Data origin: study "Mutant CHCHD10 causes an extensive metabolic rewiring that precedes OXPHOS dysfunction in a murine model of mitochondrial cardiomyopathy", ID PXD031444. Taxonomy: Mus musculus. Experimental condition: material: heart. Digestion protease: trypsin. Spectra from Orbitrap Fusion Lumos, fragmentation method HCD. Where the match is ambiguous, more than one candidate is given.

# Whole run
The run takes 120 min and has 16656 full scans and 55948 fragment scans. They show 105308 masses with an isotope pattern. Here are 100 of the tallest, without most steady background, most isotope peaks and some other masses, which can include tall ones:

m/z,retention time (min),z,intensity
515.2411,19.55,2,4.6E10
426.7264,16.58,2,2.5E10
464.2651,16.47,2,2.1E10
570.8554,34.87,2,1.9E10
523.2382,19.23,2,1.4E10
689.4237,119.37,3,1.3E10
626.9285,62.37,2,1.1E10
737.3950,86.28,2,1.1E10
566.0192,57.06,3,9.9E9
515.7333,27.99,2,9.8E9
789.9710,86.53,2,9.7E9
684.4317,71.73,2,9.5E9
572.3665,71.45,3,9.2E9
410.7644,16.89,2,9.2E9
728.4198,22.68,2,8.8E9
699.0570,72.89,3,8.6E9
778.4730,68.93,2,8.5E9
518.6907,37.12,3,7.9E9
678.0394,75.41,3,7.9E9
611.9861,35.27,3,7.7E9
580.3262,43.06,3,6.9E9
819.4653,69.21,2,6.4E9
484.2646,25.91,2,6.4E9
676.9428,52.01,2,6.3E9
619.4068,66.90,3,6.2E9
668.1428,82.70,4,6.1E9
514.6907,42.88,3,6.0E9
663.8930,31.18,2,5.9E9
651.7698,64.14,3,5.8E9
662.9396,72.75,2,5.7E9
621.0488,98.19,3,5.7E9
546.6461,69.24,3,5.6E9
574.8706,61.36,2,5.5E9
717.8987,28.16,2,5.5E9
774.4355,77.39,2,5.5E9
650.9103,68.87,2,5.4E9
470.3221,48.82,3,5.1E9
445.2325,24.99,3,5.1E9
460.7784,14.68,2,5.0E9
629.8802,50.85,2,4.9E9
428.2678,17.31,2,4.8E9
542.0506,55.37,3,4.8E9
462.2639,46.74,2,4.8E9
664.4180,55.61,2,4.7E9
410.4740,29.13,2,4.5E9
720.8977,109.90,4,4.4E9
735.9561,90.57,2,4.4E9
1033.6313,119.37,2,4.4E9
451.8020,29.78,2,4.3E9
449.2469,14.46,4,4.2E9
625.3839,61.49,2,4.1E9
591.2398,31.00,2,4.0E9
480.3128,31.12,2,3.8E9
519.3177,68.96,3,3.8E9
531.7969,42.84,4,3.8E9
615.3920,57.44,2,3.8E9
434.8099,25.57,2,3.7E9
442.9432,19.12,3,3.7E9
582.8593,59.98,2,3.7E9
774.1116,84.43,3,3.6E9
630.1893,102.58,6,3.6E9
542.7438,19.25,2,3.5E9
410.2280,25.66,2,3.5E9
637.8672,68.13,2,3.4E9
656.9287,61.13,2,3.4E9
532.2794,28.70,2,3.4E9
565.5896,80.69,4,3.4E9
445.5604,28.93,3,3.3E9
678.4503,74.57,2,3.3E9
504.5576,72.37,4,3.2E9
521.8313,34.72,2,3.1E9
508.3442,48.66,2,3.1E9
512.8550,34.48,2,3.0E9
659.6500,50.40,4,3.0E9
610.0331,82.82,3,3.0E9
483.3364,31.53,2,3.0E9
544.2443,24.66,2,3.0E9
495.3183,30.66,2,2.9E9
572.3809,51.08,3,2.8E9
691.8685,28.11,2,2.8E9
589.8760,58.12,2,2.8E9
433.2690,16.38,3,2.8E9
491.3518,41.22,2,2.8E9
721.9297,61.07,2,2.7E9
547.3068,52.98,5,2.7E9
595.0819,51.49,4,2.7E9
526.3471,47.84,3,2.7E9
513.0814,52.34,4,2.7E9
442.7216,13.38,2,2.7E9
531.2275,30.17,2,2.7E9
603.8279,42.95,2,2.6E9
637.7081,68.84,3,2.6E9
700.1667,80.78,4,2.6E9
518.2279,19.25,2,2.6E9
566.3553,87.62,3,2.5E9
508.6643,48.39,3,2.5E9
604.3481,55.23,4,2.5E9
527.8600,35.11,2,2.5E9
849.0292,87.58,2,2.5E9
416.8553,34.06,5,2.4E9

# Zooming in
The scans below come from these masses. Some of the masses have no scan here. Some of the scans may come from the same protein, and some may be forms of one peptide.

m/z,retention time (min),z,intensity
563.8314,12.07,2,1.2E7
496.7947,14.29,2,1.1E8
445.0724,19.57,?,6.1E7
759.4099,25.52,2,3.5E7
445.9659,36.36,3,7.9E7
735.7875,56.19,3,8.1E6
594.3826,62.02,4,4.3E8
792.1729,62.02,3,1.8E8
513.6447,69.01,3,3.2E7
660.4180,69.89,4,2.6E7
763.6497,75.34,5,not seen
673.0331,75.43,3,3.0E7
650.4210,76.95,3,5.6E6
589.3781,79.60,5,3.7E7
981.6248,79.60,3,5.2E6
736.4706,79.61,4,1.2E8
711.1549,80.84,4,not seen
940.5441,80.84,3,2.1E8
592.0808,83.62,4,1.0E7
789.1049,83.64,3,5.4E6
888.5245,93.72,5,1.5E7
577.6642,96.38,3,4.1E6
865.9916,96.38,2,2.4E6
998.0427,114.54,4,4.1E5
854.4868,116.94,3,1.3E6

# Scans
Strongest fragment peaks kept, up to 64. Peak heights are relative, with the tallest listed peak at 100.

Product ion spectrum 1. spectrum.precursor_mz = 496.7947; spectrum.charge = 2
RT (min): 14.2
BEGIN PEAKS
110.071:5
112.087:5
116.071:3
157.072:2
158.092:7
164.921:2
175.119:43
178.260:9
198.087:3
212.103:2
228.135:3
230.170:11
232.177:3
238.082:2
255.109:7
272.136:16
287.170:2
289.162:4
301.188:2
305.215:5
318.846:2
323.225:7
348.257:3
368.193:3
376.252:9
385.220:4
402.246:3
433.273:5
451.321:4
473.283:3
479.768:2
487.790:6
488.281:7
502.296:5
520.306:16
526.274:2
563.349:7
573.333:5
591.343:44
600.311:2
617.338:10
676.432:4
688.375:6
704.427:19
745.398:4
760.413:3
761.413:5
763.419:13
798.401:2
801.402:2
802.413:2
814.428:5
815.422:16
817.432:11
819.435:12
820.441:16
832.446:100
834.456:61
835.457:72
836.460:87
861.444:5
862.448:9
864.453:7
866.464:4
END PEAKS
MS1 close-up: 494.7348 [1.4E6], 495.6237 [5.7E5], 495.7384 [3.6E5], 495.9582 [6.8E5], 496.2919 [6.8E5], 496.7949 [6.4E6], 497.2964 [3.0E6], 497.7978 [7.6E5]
Top hit: (tmtpro)-AGSALNR [99%]
Source protein: Aconitate hydratase, mitochondrial (Aco2, Q99KI0)
Annotation:
R-NH3 immonium 112.087
y1-NH3 158.092
y1 175.119
y2-NH3 272.136
y2 289.162
cleaved tag 305.215
a1 348.257
b1 376.252
y3-NH3 385.220
y3 402.246
b2 433.273
y4 473.283
precursor-H2O^2 487.790
precursor-NH3^2 488.281
b3-H2O 502.296
b3 520.306
a4 563.349
b4-H2O 573.333
b4 591.343
y6-NH3 600.311
y6 617.338
a5 676.432
b5 704.427

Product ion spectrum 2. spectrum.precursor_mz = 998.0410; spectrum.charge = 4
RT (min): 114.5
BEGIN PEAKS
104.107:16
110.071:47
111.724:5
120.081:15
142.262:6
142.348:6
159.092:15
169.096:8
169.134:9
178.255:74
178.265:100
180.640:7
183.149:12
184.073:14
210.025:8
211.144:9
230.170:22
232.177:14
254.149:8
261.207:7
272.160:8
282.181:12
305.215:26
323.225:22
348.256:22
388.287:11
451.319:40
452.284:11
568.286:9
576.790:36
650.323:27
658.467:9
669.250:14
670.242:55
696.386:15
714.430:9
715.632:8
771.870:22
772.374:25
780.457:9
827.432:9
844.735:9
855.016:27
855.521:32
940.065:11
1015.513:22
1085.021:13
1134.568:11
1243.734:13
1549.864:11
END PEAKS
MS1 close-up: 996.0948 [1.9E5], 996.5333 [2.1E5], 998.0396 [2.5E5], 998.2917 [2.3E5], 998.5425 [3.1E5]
Top hit: (tmtpro)-DYLMSTHFWGPVANWGLPIAAINDMK(tmtpro)K(tmtpro) at M+1 [55%]; (tmtpro)-DYLMSTHFWGPVAN(deam)WGLPIAAINDMK(tmtpro)K(tmtpro) [30%]
Source protein: Mitochondrial pyruvate carrier 1 (Mpc1, P63030)
Annotation for the first candidate:
H immonium 110.071
F immonium 120.081
W immonium 159.092
internal GPV 254.149
internal PIA 282.181
cleaved tag 305.215
y1 451.319
internal PVANW 568.286
b7^2 576.790
b8^2 650.323
b3 696.386
y7^2 714.430
b10^2 771.870
b10^2 iso1 772.374
b4 827.432
y10^2 855.016
y10^2 iso1 855.521
y12^2 940.065
b6 1015.513
b7-H2O 1134.568
y5 1243.734

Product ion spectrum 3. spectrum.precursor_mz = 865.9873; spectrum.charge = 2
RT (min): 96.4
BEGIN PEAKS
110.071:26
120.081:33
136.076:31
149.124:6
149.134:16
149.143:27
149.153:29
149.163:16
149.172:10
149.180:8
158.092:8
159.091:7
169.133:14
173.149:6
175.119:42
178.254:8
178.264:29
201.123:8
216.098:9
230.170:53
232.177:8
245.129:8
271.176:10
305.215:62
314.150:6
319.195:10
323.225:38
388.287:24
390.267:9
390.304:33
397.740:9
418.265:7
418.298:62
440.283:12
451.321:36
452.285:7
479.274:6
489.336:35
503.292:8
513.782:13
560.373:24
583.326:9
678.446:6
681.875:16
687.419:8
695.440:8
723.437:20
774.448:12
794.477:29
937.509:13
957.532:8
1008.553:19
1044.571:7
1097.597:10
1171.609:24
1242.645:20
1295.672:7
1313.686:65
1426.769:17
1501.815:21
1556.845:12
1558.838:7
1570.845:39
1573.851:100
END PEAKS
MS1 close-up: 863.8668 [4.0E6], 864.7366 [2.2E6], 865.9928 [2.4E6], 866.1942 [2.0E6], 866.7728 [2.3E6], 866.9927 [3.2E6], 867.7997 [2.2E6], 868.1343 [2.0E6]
Top hit: (tmtpro)-IAAYAYSALSQIR [90%]
Source protein: Ragulator complex protein LAMTOR1 (Lamtor1, Q9CQ22)
Annotation:
Y immonium 136.076
y1-NH3 158.092
y1 175.119
internal LS 201.123
internal SQ 216.098
y2-NH3 271.176
cleaved tag 305.215
a1 390.304
b1 418.298
b2 489.336
y4 503.292
b3 560.373
y6 687.419
a4 695.440
b4 723.437
y7 774.448
b5 794.477
y8 937.509
b6 957.532
y9 1008.553
b7 1044.571
b8-H2O 1097.597
y10 1171.609
y11 1242.645
y12-H2O 1295.672
y12 1313.686
b11-NH3 1426.769

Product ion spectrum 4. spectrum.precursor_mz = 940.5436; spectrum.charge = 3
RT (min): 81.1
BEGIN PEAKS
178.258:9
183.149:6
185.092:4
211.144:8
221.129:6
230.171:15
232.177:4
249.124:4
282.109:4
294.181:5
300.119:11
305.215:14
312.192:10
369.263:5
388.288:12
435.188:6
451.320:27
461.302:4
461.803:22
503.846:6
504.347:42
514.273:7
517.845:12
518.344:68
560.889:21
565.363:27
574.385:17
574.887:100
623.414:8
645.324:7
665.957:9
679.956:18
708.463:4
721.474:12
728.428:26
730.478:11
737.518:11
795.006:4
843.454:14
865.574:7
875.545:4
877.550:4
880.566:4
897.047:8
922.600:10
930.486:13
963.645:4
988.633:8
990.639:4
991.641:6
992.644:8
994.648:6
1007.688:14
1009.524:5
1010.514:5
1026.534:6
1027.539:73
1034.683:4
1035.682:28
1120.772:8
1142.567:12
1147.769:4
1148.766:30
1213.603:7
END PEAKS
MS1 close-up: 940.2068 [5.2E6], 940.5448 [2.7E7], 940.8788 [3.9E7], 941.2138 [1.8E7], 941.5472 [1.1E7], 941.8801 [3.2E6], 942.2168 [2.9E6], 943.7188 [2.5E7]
Top hit: (tmtpro)-K(tmtpro)QGLLPLTFADPSDYNK(tmtpro) [99%]
Source protein: Aconitate hydratase, mitochondrial (Aco2, Q99KI0)
Annotation:
internal LP-CO 183.149
internal PS 185.092
internal LP 211.144
internal TF-CO 221.129
internal TF 249.124
internal DPS-H2O 282.109
internal PLT-H2O 294.181
internal DPS 300.119
cleaved tag 305.215
internal PLT 312.192
b1^2 369.263
internal TFAD 435.188
y1 451.320
b3^2 461.803
y6^2 514.273
b4^2 518.344
y2 565.363
b5^2 574.887
b6^2 623.414
internal PLTFAD 645.324
b7^2 679.956
b8-H2O^2 721.474
y3 728.428
b8^2 730.478
b1 737.518
b9-H2O^2 795.006
y4 843.454
b2 865.574
b11^2 897.047
b3 922.600
y5 930.486
a4 1007.688
y6-H2O 1009.524
y6-NH3 1010.514
y6 1027.539
b4 1035.682
a5 1120.772
y7 1142.567
b5 1148.766
y8 1213.603

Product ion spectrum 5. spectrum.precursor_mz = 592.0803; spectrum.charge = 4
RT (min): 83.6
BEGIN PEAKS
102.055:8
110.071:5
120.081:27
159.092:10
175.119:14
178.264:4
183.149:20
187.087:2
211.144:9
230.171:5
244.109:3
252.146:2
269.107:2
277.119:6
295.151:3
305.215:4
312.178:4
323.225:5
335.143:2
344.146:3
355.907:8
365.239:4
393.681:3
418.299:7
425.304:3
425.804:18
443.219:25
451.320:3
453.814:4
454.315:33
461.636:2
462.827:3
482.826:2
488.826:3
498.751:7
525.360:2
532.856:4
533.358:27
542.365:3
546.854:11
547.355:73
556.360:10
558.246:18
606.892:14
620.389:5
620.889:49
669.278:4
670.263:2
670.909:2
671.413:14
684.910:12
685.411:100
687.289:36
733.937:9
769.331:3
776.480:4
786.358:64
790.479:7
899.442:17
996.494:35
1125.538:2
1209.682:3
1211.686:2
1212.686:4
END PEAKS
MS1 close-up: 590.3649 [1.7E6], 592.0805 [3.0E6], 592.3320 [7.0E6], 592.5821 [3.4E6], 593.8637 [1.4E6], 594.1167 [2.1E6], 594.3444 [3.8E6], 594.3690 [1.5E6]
Top hit: (tmtpro)-LK(tmtpro)GWFEPIVEDMHR [99%]
Source protein: Apolipoprotein E (Apoe, P08226)
Annotation:
E immonium 102.055
H immonium 110.071
F immonium 120.081
W immonium 159.092
y1 175.119
internal PI-CO 183.149
internal PI 211.144
internal GW 244.109
internal MH 269.107
internal FE 277.119
y2-NH3 295.151
cleaved tag 305.215
y2 312.178
y5-H2O^2 335.143
y5^2 344.146
y6^2 393.681
b1 418.299
b2^2 425.804
y3 443.219
b3^2 454.315
y8^2 498.751
b4^2 547.355
y4 558.246
b5^2 620.889
y5-H2O 669.278
y5-NH3 670.263
b6^2 685.411
y5 687.289
b7^2 733.937
y6-NH3 769.331
y6 786.358
b8^2 790.479
y7 899.442
y8 996.494
y9 1125.538

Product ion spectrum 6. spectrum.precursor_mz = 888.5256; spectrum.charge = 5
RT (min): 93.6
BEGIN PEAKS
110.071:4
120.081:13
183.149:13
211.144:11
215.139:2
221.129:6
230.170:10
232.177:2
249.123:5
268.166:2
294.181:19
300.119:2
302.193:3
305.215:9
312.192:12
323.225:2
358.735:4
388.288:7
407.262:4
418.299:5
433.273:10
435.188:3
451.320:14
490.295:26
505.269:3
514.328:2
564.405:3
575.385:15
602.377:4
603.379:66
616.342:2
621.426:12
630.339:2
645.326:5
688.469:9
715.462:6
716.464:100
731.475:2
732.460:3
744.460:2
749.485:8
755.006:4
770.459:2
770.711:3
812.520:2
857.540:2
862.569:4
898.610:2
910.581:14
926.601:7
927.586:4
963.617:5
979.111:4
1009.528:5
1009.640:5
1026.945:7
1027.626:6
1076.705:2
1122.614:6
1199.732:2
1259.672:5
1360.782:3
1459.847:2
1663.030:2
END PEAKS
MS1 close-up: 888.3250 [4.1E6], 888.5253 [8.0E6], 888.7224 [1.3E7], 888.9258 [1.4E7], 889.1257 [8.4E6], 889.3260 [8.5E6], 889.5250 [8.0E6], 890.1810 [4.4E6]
Top hit: (tmtpro)-QGLLPLTFADPSDYNK(tmtpro)IHPVDK(tmtpro)LTIQGLK(tmtpro) [99%]
Source protein: Aconitate hydratase, mitochondrial (Aco2, Q99KI0)
Annotation:
H immonium 110.071
F immonium 120.081
internal LP-CO 183.149
internal LP 211.144
internal LT 215.139
internal TF-CO 221.129
internal TF 249.123
internal PLT-H2O 294.181
internal DPS 300.119
cleaved tag 305.215
internal PLT 312.192
b1 433.273
internal TFAD 435.188
y1 451.320
b2 490.295
y2 564.405
a3 575.385
b3 603.379
y3 621.426
internal PLTFAD 645.326
a4 688.469
b4 716.464
y4-H2O 731.475
y4-NH3 732.460
internal PVDK(tmtpro) 744.460
y4 749.485
y8^2 755.006
y9^2 812.520
internal PVDK(tmtpro)L 857.540
y5 862.569
a6 898.610
y11^2 910.581
b6 926.601
y6 963.617
y12^2 979.111
internal PSDYNK(tmtpro) 1009.528
b7-H2O 1009.640
y19^3 1026.945
y7 1076.705
b10 1360.782

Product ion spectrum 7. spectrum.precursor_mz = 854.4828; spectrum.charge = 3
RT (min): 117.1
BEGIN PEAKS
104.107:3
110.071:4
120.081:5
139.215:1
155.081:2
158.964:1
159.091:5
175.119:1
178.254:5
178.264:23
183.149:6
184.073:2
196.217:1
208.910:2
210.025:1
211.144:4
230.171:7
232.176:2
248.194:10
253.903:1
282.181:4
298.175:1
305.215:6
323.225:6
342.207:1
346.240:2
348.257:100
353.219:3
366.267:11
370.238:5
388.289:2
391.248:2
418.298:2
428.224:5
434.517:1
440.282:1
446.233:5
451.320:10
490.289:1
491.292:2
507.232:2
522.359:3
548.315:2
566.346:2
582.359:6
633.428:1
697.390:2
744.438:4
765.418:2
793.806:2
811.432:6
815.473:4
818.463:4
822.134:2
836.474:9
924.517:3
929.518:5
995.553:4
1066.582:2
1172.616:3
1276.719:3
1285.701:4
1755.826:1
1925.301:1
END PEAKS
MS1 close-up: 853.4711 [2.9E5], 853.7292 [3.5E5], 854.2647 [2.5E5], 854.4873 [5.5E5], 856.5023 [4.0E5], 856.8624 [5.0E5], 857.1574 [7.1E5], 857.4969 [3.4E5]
Top hit: (tmtpro)-WGPVANWGLPIAAINDMK(tmtpro) [99%]
Source protein: Mitochondrial pyruvate carrier 1 (Mpc1, P63030)
Annotation:
W immonium 159.091
cleaved tag 305.215
y1 451.320
b1 491.292
b2 548.315
y2 582.359
y3 697.390
b4 744.438
y4 811.432
b5 815.473
y5 924.517
b6 929.518
y6 995.553
y7 1066.582
b8 1172.616
y9 1276.719
b9 1285.701

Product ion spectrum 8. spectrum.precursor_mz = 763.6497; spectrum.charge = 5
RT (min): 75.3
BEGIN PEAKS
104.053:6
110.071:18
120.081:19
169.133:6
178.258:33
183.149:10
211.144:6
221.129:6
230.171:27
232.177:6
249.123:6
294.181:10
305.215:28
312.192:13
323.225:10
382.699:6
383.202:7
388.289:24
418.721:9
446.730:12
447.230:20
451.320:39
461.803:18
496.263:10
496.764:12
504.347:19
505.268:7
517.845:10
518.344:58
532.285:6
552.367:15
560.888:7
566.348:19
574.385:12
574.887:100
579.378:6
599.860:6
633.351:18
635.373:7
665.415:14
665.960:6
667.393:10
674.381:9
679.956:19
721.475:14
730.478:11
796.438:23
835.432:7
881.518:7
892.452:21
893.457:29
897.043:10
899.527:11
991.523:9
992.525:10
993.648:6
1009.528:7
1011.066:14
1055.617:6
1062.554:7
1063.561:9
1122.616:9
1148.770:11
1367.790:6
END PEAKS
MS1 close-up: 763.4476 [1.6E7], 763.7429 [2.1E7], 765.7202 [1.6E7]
Top hit: (tmtpro)-K(tmtpro)QGLLPLTFADPSDYNK(tmtpro)IHPVDK(tmtpro) at M+1 [90%]
Source protein: Aconitate hydratase, mitochondrial (Aco2, Q99KI0)
Annotation:
H immonium 110.071
F immonium 120.081
internal LP-CO 183.149
internal LP 211.144
internal TF-CO 221.129
internal TF 249.123
internal PLT-H2O 294.181
cleaved tag 305.215
internal PLT 312.192
y1 451.320
b3^2 461.803
b4^2 518.344
y2 566.348
b5^2 574.887
y3 665.415
y12^3 674.381
b7^2 679.956
b8-H2O^2 721.475
b8^2 730.478
y5-H2O 881.518
b11^2 897.043
y5 899.527
internal PSDYNK(tmtpro) 1009.528
y12^2 1011.066
b5 1148.770

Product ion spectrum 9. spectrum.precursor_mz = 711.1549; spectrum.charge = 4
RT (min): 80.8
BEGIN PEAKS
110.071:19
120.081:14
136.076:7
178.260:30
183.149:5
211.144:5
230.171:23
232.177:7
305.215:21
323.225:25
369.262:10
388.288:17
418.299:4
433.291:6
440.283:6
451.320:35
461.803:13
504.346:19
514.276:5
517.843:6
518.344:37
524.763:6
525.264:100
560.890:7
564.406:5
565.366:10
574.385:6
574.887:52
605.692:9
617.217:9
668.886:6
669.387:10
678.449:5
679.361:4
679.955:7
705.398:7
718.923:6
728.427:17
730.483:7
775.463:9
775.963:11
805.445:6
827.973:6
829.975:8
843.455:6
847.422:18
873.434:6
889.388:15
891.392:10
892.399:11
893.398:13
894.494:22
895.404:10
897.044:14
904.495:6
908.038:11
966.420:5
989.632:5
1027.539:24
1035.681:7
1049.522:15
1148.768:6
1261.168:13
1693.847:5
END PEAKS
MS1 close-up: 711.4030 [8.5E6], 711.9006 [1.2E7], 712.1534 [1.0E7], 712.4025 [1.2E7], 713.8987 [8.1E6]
Relative to scan 4, the neutral mass is about 21.98 Da heavier. The peaks in common include that scan's b7^2, b8^2, y1, y2, y3, y4, y6 and y6^2. Shifted by that mass, divided by the ion's charge: scan 4's b11^2 to 908.038.
Top hit: (tmtpro)-K(tmtpro)QGLLPLTFADPSDYNK(tmtpro) and a sodium ion in place of a proton (+21.982 Da), position not fixed by the fragments [90%]
Source protein: Aconitate hydratase, mitochondrial (Aco2, Q99KI0)
Annotation:
F immonium 120.081
Y immonium 136.076
cleaved tag 305.215
b1^2 369.262
b2^2 433.291
y1 451.320
b3^2 461.803
y6^2 514.276
b4^2 518.344
y2 565.366
b5^2 574.887
b7^2 679.955
y3 728.427
b8^2 730.483
y4 843.455
y12^2 847.422
b11^2 908.038
y6 1027.539
b4 1035.681
b5 1148.768
y12 1693.847

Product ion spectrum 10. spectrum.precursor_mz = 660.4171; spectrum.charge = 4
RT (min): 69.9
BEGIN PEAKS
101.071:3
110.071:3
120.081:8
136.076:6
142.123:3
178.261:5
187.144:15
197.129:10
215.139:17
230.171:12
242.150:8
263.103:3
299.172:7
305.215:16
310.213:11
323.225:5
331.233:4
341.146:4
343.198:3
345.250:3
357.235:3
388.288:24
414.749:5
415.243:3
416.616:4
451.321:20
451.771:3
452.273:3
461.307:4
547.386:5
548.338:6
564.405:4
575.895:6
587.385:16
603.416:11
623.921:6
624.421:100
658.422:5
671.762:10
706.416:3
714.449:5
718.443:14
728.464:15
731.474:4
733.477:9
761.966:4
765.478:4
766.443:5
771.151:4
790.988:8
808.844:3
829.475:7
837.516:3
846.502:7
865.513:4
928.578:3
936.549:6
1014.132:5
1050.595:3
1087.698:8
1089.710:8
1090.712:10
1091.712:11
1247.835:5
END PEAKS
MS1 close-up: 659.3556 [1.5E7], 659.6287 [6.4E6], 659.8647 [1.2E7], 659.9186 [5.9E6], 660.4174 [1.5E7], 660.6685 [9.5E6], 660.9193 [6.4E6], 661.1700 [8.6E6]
Top hit: LTIQGLK(tmtpro)DFAPGK(tmtpro)PLK(tmtpro) [99%]
Source protein: Aconitate hydratase, mitochondrial (Aco2, Q99KI0)
Annotation:
Q immonium 101.071
F immonium 120.081
a2 187.144
b2-H2O 197.129
b2 215.139
internal IQ 242.150
internal DF 263.103
internal IQG 299.172
cleaved tag 305.215
b3-H2O 310.213
y3^2 331.233
internal TIQ 343.198
y6^3 416.616
y1 451.321
y4^2 547.386
internal K(tmtpro)D 548.338
y2 564.405
y5^2 575.895
internal PGK(tmtpro) 587.385
internal GLK(tmtpro) 603.416
y6^2 624.421
internal APGK(tmtpro) 658.422
y10^3 671.762
internal GLK(tmtpro)D 718.443
y12^3 728.464
internal QGLK(tmtpro) 731.474
y8^2 733.477
internal K(tmtpro)DFA 766.443
y13^3 771.151
y9^2 790.988
y14^3 808.844
y6 1247.835

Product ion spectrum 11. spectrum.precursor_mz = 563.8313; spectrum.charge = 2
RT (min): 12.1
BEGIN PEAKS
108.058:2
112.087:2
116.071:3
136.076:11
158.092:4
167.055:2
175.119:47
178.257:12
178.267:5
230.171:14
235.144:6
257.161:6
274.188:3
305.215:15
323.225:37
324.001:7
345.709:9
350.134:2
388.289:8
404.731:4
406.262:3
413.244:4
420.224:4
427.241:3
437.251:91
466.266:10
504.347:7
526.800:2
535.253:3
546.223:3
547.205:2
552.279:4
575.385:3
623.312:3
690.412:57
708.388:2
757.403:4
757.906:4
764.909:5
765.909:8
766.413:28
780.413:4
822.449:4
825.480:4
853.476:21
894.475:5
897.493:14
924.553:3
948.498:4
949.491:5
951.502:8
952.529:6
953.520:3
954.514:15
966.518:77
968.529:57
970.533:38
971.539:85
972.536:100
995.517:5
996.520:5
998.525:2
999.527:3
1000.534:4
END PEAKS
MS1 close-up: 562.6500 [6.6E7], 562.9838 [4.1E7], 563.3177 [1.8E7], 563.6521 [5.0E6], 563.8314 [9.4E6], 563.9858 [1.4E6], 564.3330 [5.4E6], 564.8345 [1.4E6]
Top hit: (tmtpro)-KAADYVR [40%]; K(tmtpro)AADYVR [20%]
Source protein: Mitochondrial pyruvate carrier 1 (Mpc1, P63030), if the peptide is right
Annotation for the first candidate:
R-NH3 immonium 112.087
Y immonium 136.076
y1-NH3 158.092
y1 175.119
y2-NH3 257.161
y2 274.188
cleaved tag 305.215
b4^2 345.709
internal ADY 350.134
y3-NH3 420.224
b5^2 427.241
y3 437.251
b2 504.347
y4-NH3 535.253
y4 552.279
b3 575.385
y5 623.312
b4 690.412
a5 825.480
b5 853.476

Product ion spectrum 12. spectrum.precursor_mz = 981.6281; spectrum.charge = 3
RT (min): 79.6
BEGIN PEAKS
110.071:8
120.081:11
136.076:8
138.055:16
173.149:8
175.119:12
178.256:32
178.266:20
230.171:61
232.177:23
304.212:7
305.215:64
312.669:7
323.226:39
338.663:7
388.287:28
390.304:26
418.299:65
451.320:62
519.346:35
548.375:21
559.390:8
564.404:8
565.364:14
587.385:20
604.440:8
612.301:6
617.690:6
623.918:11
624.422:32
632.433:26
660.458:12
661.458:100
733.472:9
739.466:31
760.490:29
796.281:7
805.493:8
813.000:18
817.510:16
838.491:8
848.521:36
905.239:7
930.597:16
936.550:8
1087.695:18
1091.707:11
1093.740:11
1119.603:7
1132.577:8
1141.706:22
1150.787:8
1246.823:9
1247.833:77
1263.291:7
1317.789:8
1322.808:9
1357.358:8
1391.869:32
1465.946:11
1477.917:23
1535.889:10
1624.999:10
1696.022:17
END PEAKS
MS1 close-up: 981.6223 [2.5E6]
Compared with scan 10, this peptide measures about 304.22 Da heavier. Shared peaks include that scan's y1, y2, y6, y6^2 and y8^2.
Top hit: (tmtpro)-LTIQGLK(tmtpro)DFAPGK(tmtpro)PLK(tmtpro) [99%]
Source protein: Aconitate hydratase, mitochondrial (Aco2, Q99KI0)
Annotation:
F immonium 120.081
cleaved tag 305.215
a1 390.304
b1 418.299
y1 451.320
b2 519.346
y2 564.404
internal PGK(tmtpro) 587.385
a3 604.440
y6^2 624.422
b3 632.433
y3 661.458
y8^2 733.472
b8^2 739.466
b4 760.490
b9^2 813.000
b5 817.510
b10^2 848.521
b6 930.597
b13^2 1141.706
y5 1150.787
y6 1247.833
y15^2 1263.291
y8 1465.946
b8 1477.917
b9 1624.999
b10 1696.022

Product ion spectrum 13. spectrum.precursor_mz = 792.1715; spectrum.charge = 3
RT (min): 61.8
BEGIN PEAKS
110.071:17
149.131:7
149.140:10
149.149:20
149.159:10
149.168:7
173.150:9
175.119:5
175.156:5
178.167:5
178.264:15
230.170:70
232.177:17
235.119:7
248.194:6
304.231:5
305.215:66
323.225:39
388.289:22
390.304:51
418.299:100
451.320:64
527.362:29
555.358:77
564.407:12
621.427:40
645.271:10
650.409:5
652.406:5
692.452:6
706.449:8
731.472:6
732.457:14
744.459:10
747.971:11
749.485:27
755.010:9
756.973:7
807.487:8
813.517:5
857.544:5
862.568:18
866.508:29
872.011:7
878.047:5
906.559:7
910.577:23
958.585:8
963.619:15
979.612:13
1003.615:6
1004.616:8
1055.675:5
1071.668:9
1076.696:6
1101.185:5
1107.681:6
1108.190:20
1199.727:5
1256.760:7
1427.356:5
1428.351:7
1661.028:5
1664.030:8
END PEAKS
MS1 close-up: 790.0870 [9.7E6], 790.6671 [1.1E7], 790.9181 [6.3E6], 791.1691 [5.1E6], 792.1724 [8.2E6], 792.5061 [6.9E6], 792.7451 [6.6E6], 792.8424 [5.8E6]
Against scan 6, the neutral mass is about 2064.10 Da lighter. Shared peaks include scan 6's y2, y3, y4, y5, y6, y7, y8^2 and y11^2.
Top hit: (tmtpro)-IHPVDK(tmtpro)LTIQGLK(tmtpro) [99%]
Source protein: Aconitate hydratase, mitochondrial (Aco2, Q99KI0)
Annotation:
H immonium 110.071
internal HP 235.119
cleaved tag 305.215
a1 390.304
b1 418.299
y1 451.320
a2 527.362
b2 555.358
y2 564.407
y3 621.427
b3 652.406
b7^2 706.449
y4-H2O 731.472
y4-NH3 732.457
internal PVDK(tmtpro) 744.459
b8-H2O^2 747.971
y4 749.485
y8^2 755.010
b8^2 756.973
b9^2 813.517
internal PVDK(tmtpro)L 857.544
y5 862.568
b5 866.508
y11^2 910.577
internal PVDK(tmtpro)LT 958.585
y6 963.619
y7 1076.696

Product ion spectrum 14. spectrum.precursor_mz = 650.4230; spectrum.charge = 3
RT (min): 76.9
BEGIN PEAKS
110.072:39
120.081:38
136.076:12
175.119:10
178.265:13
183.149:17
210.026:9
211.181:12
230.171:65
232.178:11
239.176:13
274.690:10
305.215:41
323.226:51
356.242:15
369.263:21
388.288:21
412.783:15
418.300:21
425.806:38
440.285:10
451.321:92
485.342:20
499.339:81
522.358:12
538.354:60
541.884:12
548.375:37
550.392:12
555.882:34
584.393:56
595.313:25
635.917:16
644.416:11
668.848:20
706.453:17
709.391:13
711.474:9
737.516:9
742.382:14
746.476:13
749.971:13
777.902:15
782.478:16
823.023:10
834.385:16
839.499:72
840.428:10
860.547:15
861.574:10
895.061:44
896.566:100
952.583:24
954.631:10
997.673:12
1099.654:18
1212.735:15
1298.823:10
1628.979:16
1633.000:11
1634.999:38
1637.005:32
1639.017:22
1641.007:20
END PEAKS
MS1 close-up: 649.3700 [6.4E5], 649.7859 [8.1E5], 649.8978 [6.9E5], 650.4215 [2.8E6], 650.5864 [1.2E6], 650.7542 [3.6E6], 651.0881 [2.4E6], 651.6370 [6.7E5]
Top hit: (tmtpro)-K(tmtpro)LFIGMISK(tmtpro) [99%]
Source protein: CUGBP Elav-like family member 1 (Celf1, P28659)
Annotation:
F immonium 120.081
cleaved tag 305.215
b1^2 369.263
b2^2 425.806
y1 451.321
b3^2 499.339
y2 538.354
b4^2 555.882
b5^2 584.393
precursor-H2O^3 644.416
b7^2 706.453
b1 737.516
b8^2 749.971
y4 782.478
y5 839.499
y6 952.583
b3 997.673
y7 1099.654
y8 1212.735
b6 1298.823

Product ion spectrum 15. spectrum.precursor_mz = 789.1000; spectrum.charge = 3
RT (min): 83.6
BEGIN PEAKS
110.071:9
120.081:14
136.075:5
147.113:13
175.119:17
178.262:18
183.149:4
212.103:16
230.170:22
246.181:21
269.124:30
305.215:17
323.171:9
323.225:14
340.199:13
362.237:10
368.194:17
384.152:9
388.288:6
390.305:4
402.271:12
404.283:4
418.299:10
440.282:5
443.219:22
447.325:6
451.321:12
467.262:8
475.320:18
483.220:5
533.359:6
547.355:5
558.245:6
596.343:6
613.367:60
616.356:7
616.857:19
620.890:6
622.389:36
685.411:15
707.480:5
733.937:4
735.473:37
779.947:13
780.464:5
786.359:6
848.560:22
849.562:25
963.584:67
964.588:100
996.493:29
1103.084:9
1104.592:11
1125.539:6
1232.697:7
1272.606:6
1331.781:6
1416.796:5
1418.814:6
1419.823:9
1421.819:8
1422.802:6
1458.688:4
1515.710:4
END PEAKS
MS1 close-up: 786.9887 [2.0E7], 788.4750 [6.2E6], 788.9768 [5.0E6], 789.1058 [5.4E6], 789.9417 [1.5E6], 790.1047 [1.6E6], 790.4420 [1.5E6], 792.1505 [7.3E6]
Same neutral mass as scan 5, at another charge and at about the same time. Shared peaks include scan 5's b6^2, b7^2, y1, y3, y4, y6, y8 and y9.
Top hit: (tmtpro)-LK(tmtpro)GWFEPIVEDMHR [90%]
Source protein: Apolipoprotein E (Apoe, P08226)
Annotation:
H immonium 110.071
F immonium 120.081
y1 175.119
cleaved tag 305.215
a1 390.305
b1 418.299
y3 443.219
b4^2 547.355
y4 558.245
b5^2 620.890
b6^2 685.411
b7^2 733.937
y6 786.359
y8 996.493
y9 1125.539
y10 1272.606
y11 1458.688
y12 1515.710

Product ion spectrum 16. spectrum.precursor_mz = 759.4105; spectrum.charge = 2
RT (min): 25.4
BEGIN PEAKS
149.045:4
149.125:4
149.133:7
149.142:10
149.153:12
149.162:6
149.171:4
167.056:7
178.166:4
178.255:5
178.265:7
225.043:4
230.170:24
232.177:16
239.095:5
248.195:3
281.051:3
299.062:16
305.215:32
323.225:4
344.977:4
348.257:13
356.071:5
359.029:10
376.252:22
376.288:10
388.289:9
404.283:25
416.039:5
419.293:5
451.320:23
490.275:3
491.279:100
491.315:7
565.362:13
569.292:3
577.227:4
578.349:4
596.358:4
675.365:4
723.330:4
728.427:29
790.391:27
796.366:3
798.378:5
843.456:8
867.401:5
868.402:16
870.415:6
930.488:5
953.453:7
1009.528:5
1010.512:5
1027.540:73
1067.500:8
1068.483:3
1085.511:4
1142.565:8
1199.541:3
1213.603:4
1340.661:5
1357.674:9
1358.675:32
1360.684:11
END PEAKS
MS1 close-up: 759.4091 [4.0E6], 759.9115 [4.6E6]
Compared with scan 4, this peptide measures about 1301.80 Da lighter. The peaks in common include scan 4's y1, y2, y3, y4, y5, y6 and y7.
Top hit: (tmtpro)-ADPSDYNK(tmtpro) [99%]
Source protein: Aconitate hydratase, mitochondrial (Aco2, Q99KI0)
Annotation:
cleaved tag 305.215
a1 348.257
b1 376.252
y1 451.320
b2 491.279
y2 565.362
internal PSDYN 577.227
b4 675.365
y3 728.427
b5 790.391
y4 843.456
y5 930.488
b6 953.453
y6-H2O 1009.528
y6-NH3 1010.512
y6 1027.540
b7 1067.500
y7 1142.565

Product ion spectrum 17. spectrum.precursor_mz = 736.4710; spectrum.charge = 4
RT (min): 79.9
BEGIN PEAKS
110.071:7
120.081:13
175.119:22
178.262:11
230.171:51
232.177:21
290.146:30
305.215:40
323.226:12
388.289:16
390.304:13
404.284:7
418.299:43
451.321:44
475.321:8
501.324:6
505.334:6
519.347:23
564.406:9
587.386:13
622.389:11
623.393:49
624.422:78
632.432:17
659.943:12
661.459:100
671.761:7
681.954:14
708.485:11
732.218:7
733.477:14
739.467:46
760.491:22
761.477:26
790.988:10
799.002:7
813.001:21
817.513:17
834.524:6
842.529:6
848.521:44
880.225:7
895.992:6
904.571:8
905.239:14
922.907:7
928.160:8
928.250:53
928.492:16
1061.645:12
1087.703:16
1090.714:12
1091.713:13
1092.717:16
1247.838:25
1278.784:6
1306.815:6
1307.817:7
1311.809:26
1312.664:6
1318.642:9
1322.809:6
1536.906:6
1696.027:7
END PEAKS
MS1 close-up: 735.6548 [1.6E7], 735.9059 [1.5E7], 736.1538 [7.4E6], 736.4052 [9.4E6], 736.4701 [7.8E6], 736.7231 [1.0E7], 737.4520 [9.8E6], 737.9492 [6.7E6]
Same neutral mass as scan 12, at another charge and at about the same time. The peaks in common include scan 12's b10, b10^2, y1, y2, y3, y6, y6^2 and y8^2.
Top hit: (tmtpro)-LTIQGLK(tmtpro)DFAPGK(tmtpro)PLK(tmtpro) [99%]
Source protein: Aconitate hydratase, mitochondrial (Aco2, Q99KI0)
Annotation:
F immonium 120.081
cleaved tag 305.215
a1 390.304
b1 418.299
y1 451.321
b2 519.347
y2 564.406
internal PGK(tmtpro) 587.386
y6^2 624.422
b3 632.432
y7^2 659.943
y3 661.459
y10^3 671.761
b7^2 681.954
precursor-NH3^4 732.218
y8^2 733.477
b8^2 739.467
b4 760.491
b13^3 761.477
y9^2 790.988
b9^2 813.001
b5 817.513
y15^3 842.529
b10^2 848.521
y6 1247.838
b10 1696.027

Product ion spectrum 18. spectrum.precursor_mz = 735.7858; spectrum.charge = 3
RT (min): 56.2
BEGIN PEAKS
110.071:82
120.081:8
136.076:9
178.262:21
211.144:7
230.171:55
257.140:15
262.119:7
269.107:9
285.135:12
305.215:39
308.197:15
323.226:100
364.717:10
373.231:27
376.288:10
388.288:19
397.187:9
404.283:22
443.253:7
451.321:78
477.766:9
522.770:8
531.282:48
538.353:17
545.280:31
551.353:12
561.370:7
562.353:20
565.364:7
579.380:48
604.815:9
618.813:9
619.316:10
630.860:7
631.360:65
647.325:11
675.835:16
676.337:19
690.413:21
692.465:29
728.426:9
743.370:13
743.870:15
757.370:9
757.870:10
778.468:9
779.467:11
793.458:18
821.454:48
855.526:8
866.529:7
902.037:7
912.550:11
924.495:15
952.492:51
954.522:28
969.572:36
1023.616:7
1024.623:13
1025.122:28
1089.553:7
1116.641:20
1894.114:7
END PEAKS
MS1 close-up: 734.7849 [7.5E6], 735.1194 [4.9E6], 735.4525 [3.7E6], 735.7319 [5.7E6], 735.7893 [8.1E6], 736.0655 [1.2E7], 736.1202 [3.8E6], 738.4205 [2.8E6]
Top hit: (tmtpro)-VFIDK(tmtpro)QTNLSK(tmtpro) [90%]
Source protein: CUGBP Elav-like family member 1 (Celf1, P28659) (or a close relative)
Annotation:
F immonium 120.081
cleaved tag 305.215
a1 376.288
b1 404.283
y1 451.321
y2 538.353
b2 551.353
b4 779.467
y5 866.529
Likely co-fragmented peptide: (tmtpro)-ALSNMMHFGGYIQK(tmtpro)/3 at m/z 735.73, with y2 579.380, b4 690.413, y3 692.465, b5 821.454, y4 855.526, y5 912.550, b6 952.492, y6 969.572, b7 1089.553, y7 1116.641

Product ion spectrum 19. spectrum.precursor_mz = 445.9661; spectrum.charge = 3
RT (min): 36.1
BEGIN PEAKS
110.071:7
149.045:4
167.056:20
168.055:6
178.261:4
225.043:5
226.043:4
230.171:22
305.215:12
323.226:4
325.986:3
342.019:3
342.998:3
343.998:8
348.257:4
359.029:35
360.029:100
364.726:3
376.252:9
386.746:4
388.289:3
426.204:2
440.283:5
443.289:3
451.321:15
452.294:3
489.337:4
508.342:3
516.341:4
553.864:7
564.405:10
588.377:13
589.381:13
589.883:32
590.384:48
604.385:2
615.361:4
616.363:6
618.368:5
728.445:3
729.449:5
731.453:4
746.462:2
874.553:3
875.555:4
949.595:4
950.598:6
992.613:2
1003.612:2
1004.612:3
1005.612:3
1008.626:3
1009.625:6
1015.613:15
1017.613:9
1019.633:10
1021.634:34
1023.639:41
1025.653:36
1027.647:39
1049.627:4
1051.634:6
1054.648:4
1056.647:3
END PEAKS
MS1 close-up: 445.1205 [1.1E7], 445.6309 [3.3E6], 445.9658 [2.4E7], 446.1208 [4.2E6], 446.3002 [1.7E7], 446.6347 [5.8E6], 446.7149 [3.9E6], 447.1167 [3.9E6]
Top hit: unknown

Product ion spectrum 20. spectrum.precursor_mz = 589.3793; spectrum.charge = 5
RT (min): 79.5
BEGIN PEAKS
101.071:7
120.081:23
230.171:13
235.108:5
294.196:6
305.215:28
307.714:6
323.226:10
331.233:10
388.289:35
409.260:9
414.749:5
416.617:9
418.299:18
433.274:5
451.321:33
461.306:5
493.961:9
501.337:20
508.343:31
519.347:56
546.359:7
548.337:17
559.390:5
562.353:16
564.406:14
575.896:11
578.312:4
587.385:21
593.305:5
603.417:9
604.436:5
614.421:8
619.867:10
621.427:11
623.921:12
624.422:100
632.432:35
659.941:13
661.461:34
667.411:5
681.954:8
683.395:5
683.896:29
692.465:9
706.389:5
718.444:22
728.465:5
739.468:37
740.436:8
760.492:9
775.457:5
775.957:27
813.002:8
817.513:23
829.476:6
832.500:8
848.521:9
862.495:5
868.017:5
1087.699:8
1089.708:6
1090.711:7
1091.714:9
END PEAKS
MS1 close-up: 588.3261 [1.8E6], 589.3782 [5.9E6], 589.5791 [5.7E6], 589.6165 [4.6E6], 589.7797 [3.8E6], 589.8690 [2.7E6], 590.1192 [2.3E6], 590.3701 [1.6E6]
The same neutral mass as scan 12, in a different charge state and at about the same time. Shared peaks include that scan's b5, b8^2, b9^2, b10^2, y1, y2, y3 and y6^2.
Top hit: (tmtpro)-LTIQGLK(tmtpro)DFAPGK(tmtpro)PLK(tmtpro) [99%]
Source protein: Aconitate hydratase, mitochondrial (Aco2, Q99KI0)
Annotation:
Q immonium 101.071
F immonium 120.081
cleaved tag 305.215
y3^2 331.233
y6^3 416.617
b1 418.299
y1 451.321
b2-H2O 501.337
b2 519.347
internal K(tmtpro)D 548.337
y2 564.406
y5^2 575.896
internal PGK(tmtpro) 587.385
internal GLK(tmtpro) 603.417
a3 604.436
b3-H2O 614.421
y6^2 624.422
b3 632.432
y7^2 659.941
y3 661.461
b7^2 681.954
internal GLK(tmtpro)D 718.444
y12^3 728.465
b8^2 739.468
b4 760.492
b9^2 813.002
b5 817.513
b10^2 848.521

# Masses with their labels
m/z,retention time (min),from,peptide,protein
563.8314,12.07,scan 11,(tmtpro)-KAADYVR (only a guess),"Mpc1, if the peptide is right"
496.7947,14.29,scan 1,(tmtpro)-AGSALNR,Aco2
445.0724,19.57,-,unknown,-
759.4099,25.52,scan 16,(tmtpro)-ADPSDYNK(tmtpro),Aco2
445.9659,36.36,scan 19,unknown,-
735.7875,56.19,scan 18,(tmtpro)-VFIDK(tmtpro)QTNLSK(tmtpro),Celf1 (or a close relative)
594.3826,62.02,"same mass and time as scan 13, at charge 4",(tmtpro)-IHPVDK(tmtpro)LTIQGLK(tmtpro),Aco2
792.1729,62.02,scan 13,(tmtpro)-IHPVDK(tmtpro)LTIQGLK(tmtpro),Aco2
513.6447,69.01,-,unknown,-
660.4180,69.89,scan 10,LTIQGLK(tmtpro)DFAPGK(tmtpro)PLK(tmtpro),Aco2
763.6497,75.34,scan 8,(tmtpro)-K(tmtpro)QGLLPLTFADPSDYNK(tmtpro)IHPVDK(tmtpro) at M+1,Aco2
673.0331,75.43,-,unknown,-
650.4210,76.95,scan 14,(tmtpro)-K(tmtpro)LFIGMISK(tmtpro),Celf1
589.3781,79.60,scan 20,(tmtpro)-LTIQGLK(tmtpro)DFAPGK(tmtpro)PLK(tmtpro),Aco2
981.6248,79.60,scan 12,(tmtpro)-LTIQGLK(tmtpro)DFAPGK(tmtpro)PLK(tmtpro),Aco2
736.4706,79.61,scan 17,(tmtpro)-LTIQGLK(tmtpro)DFAPGK(tmtpro)PLK(tmtpro),Aco2
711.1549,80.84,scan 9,(tmtpro)-K(tmtpro)QGLLPLTFADPSDYNK(tmtpro) + a sodium ion in place of a proton (+21.982 Da) (site open),Aco2
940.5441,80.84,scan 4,(tmtpro)-K(tmtpro)QGLLPLTFADPSDYNK(tmtpro),Aco2
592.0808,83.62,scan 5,(tmtpro)-LK(tmtpro)GWFEPIVEDMHR,Apoe
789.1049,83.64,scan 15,(tmtpro)-LK(tmtpro)GWFEPIVEDMHR,Apoe
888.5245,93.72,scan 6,(tmtpro)-QGLLPLTFADPSDYNK(tmtpro)IHPVDK(tmtpro)LTIQGLK(tmtpro),Aco2
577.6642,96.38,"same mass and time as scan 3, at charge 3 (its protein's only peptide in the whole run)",(tmtpro)-IAAYAYSALSQIR,Lamtor1 (rests on one peptide)
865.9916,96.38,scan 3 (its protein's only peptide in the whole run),(tmtpro)-IAAYAYSALSQIR,Lamtor1 (rests on one peptide)
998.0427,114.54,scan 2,(tmtpro)-DYLMSTHFWGPVANWGLPIAAINDMK(tmtpro)K(tmtpro) at M+1 (uncertain),Mpc1
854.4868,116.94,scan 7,(tmtpro)-WGPVANWGLPIAAINDMK(tmtpro),Mpc1

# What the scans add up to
- Scans 1, 4, 6, 8, 9, 10, 12, 13, 16, 17 and 20: 7 peptides of Aconitate hydratase, mitochondrial (Aco2, Q99KI0). These scans cover residues 701-739 and 768-774 of its 780 residues.
- Scans 2 and 7: 2 peptides of Mitochondrial pyruvate carrier 1 (Mpc1, P63030). These scans cover residues 20-46 of its 109 residues. Scan 11 may belong here too.
- Scans 14 and 18: 2 peptides of CUGBP Elav-like family member 1 (Celf1, P28659). These scans cover residues 109-117 and 432-442 of its 486 residues. 1 of the peptides could also come from a close relative.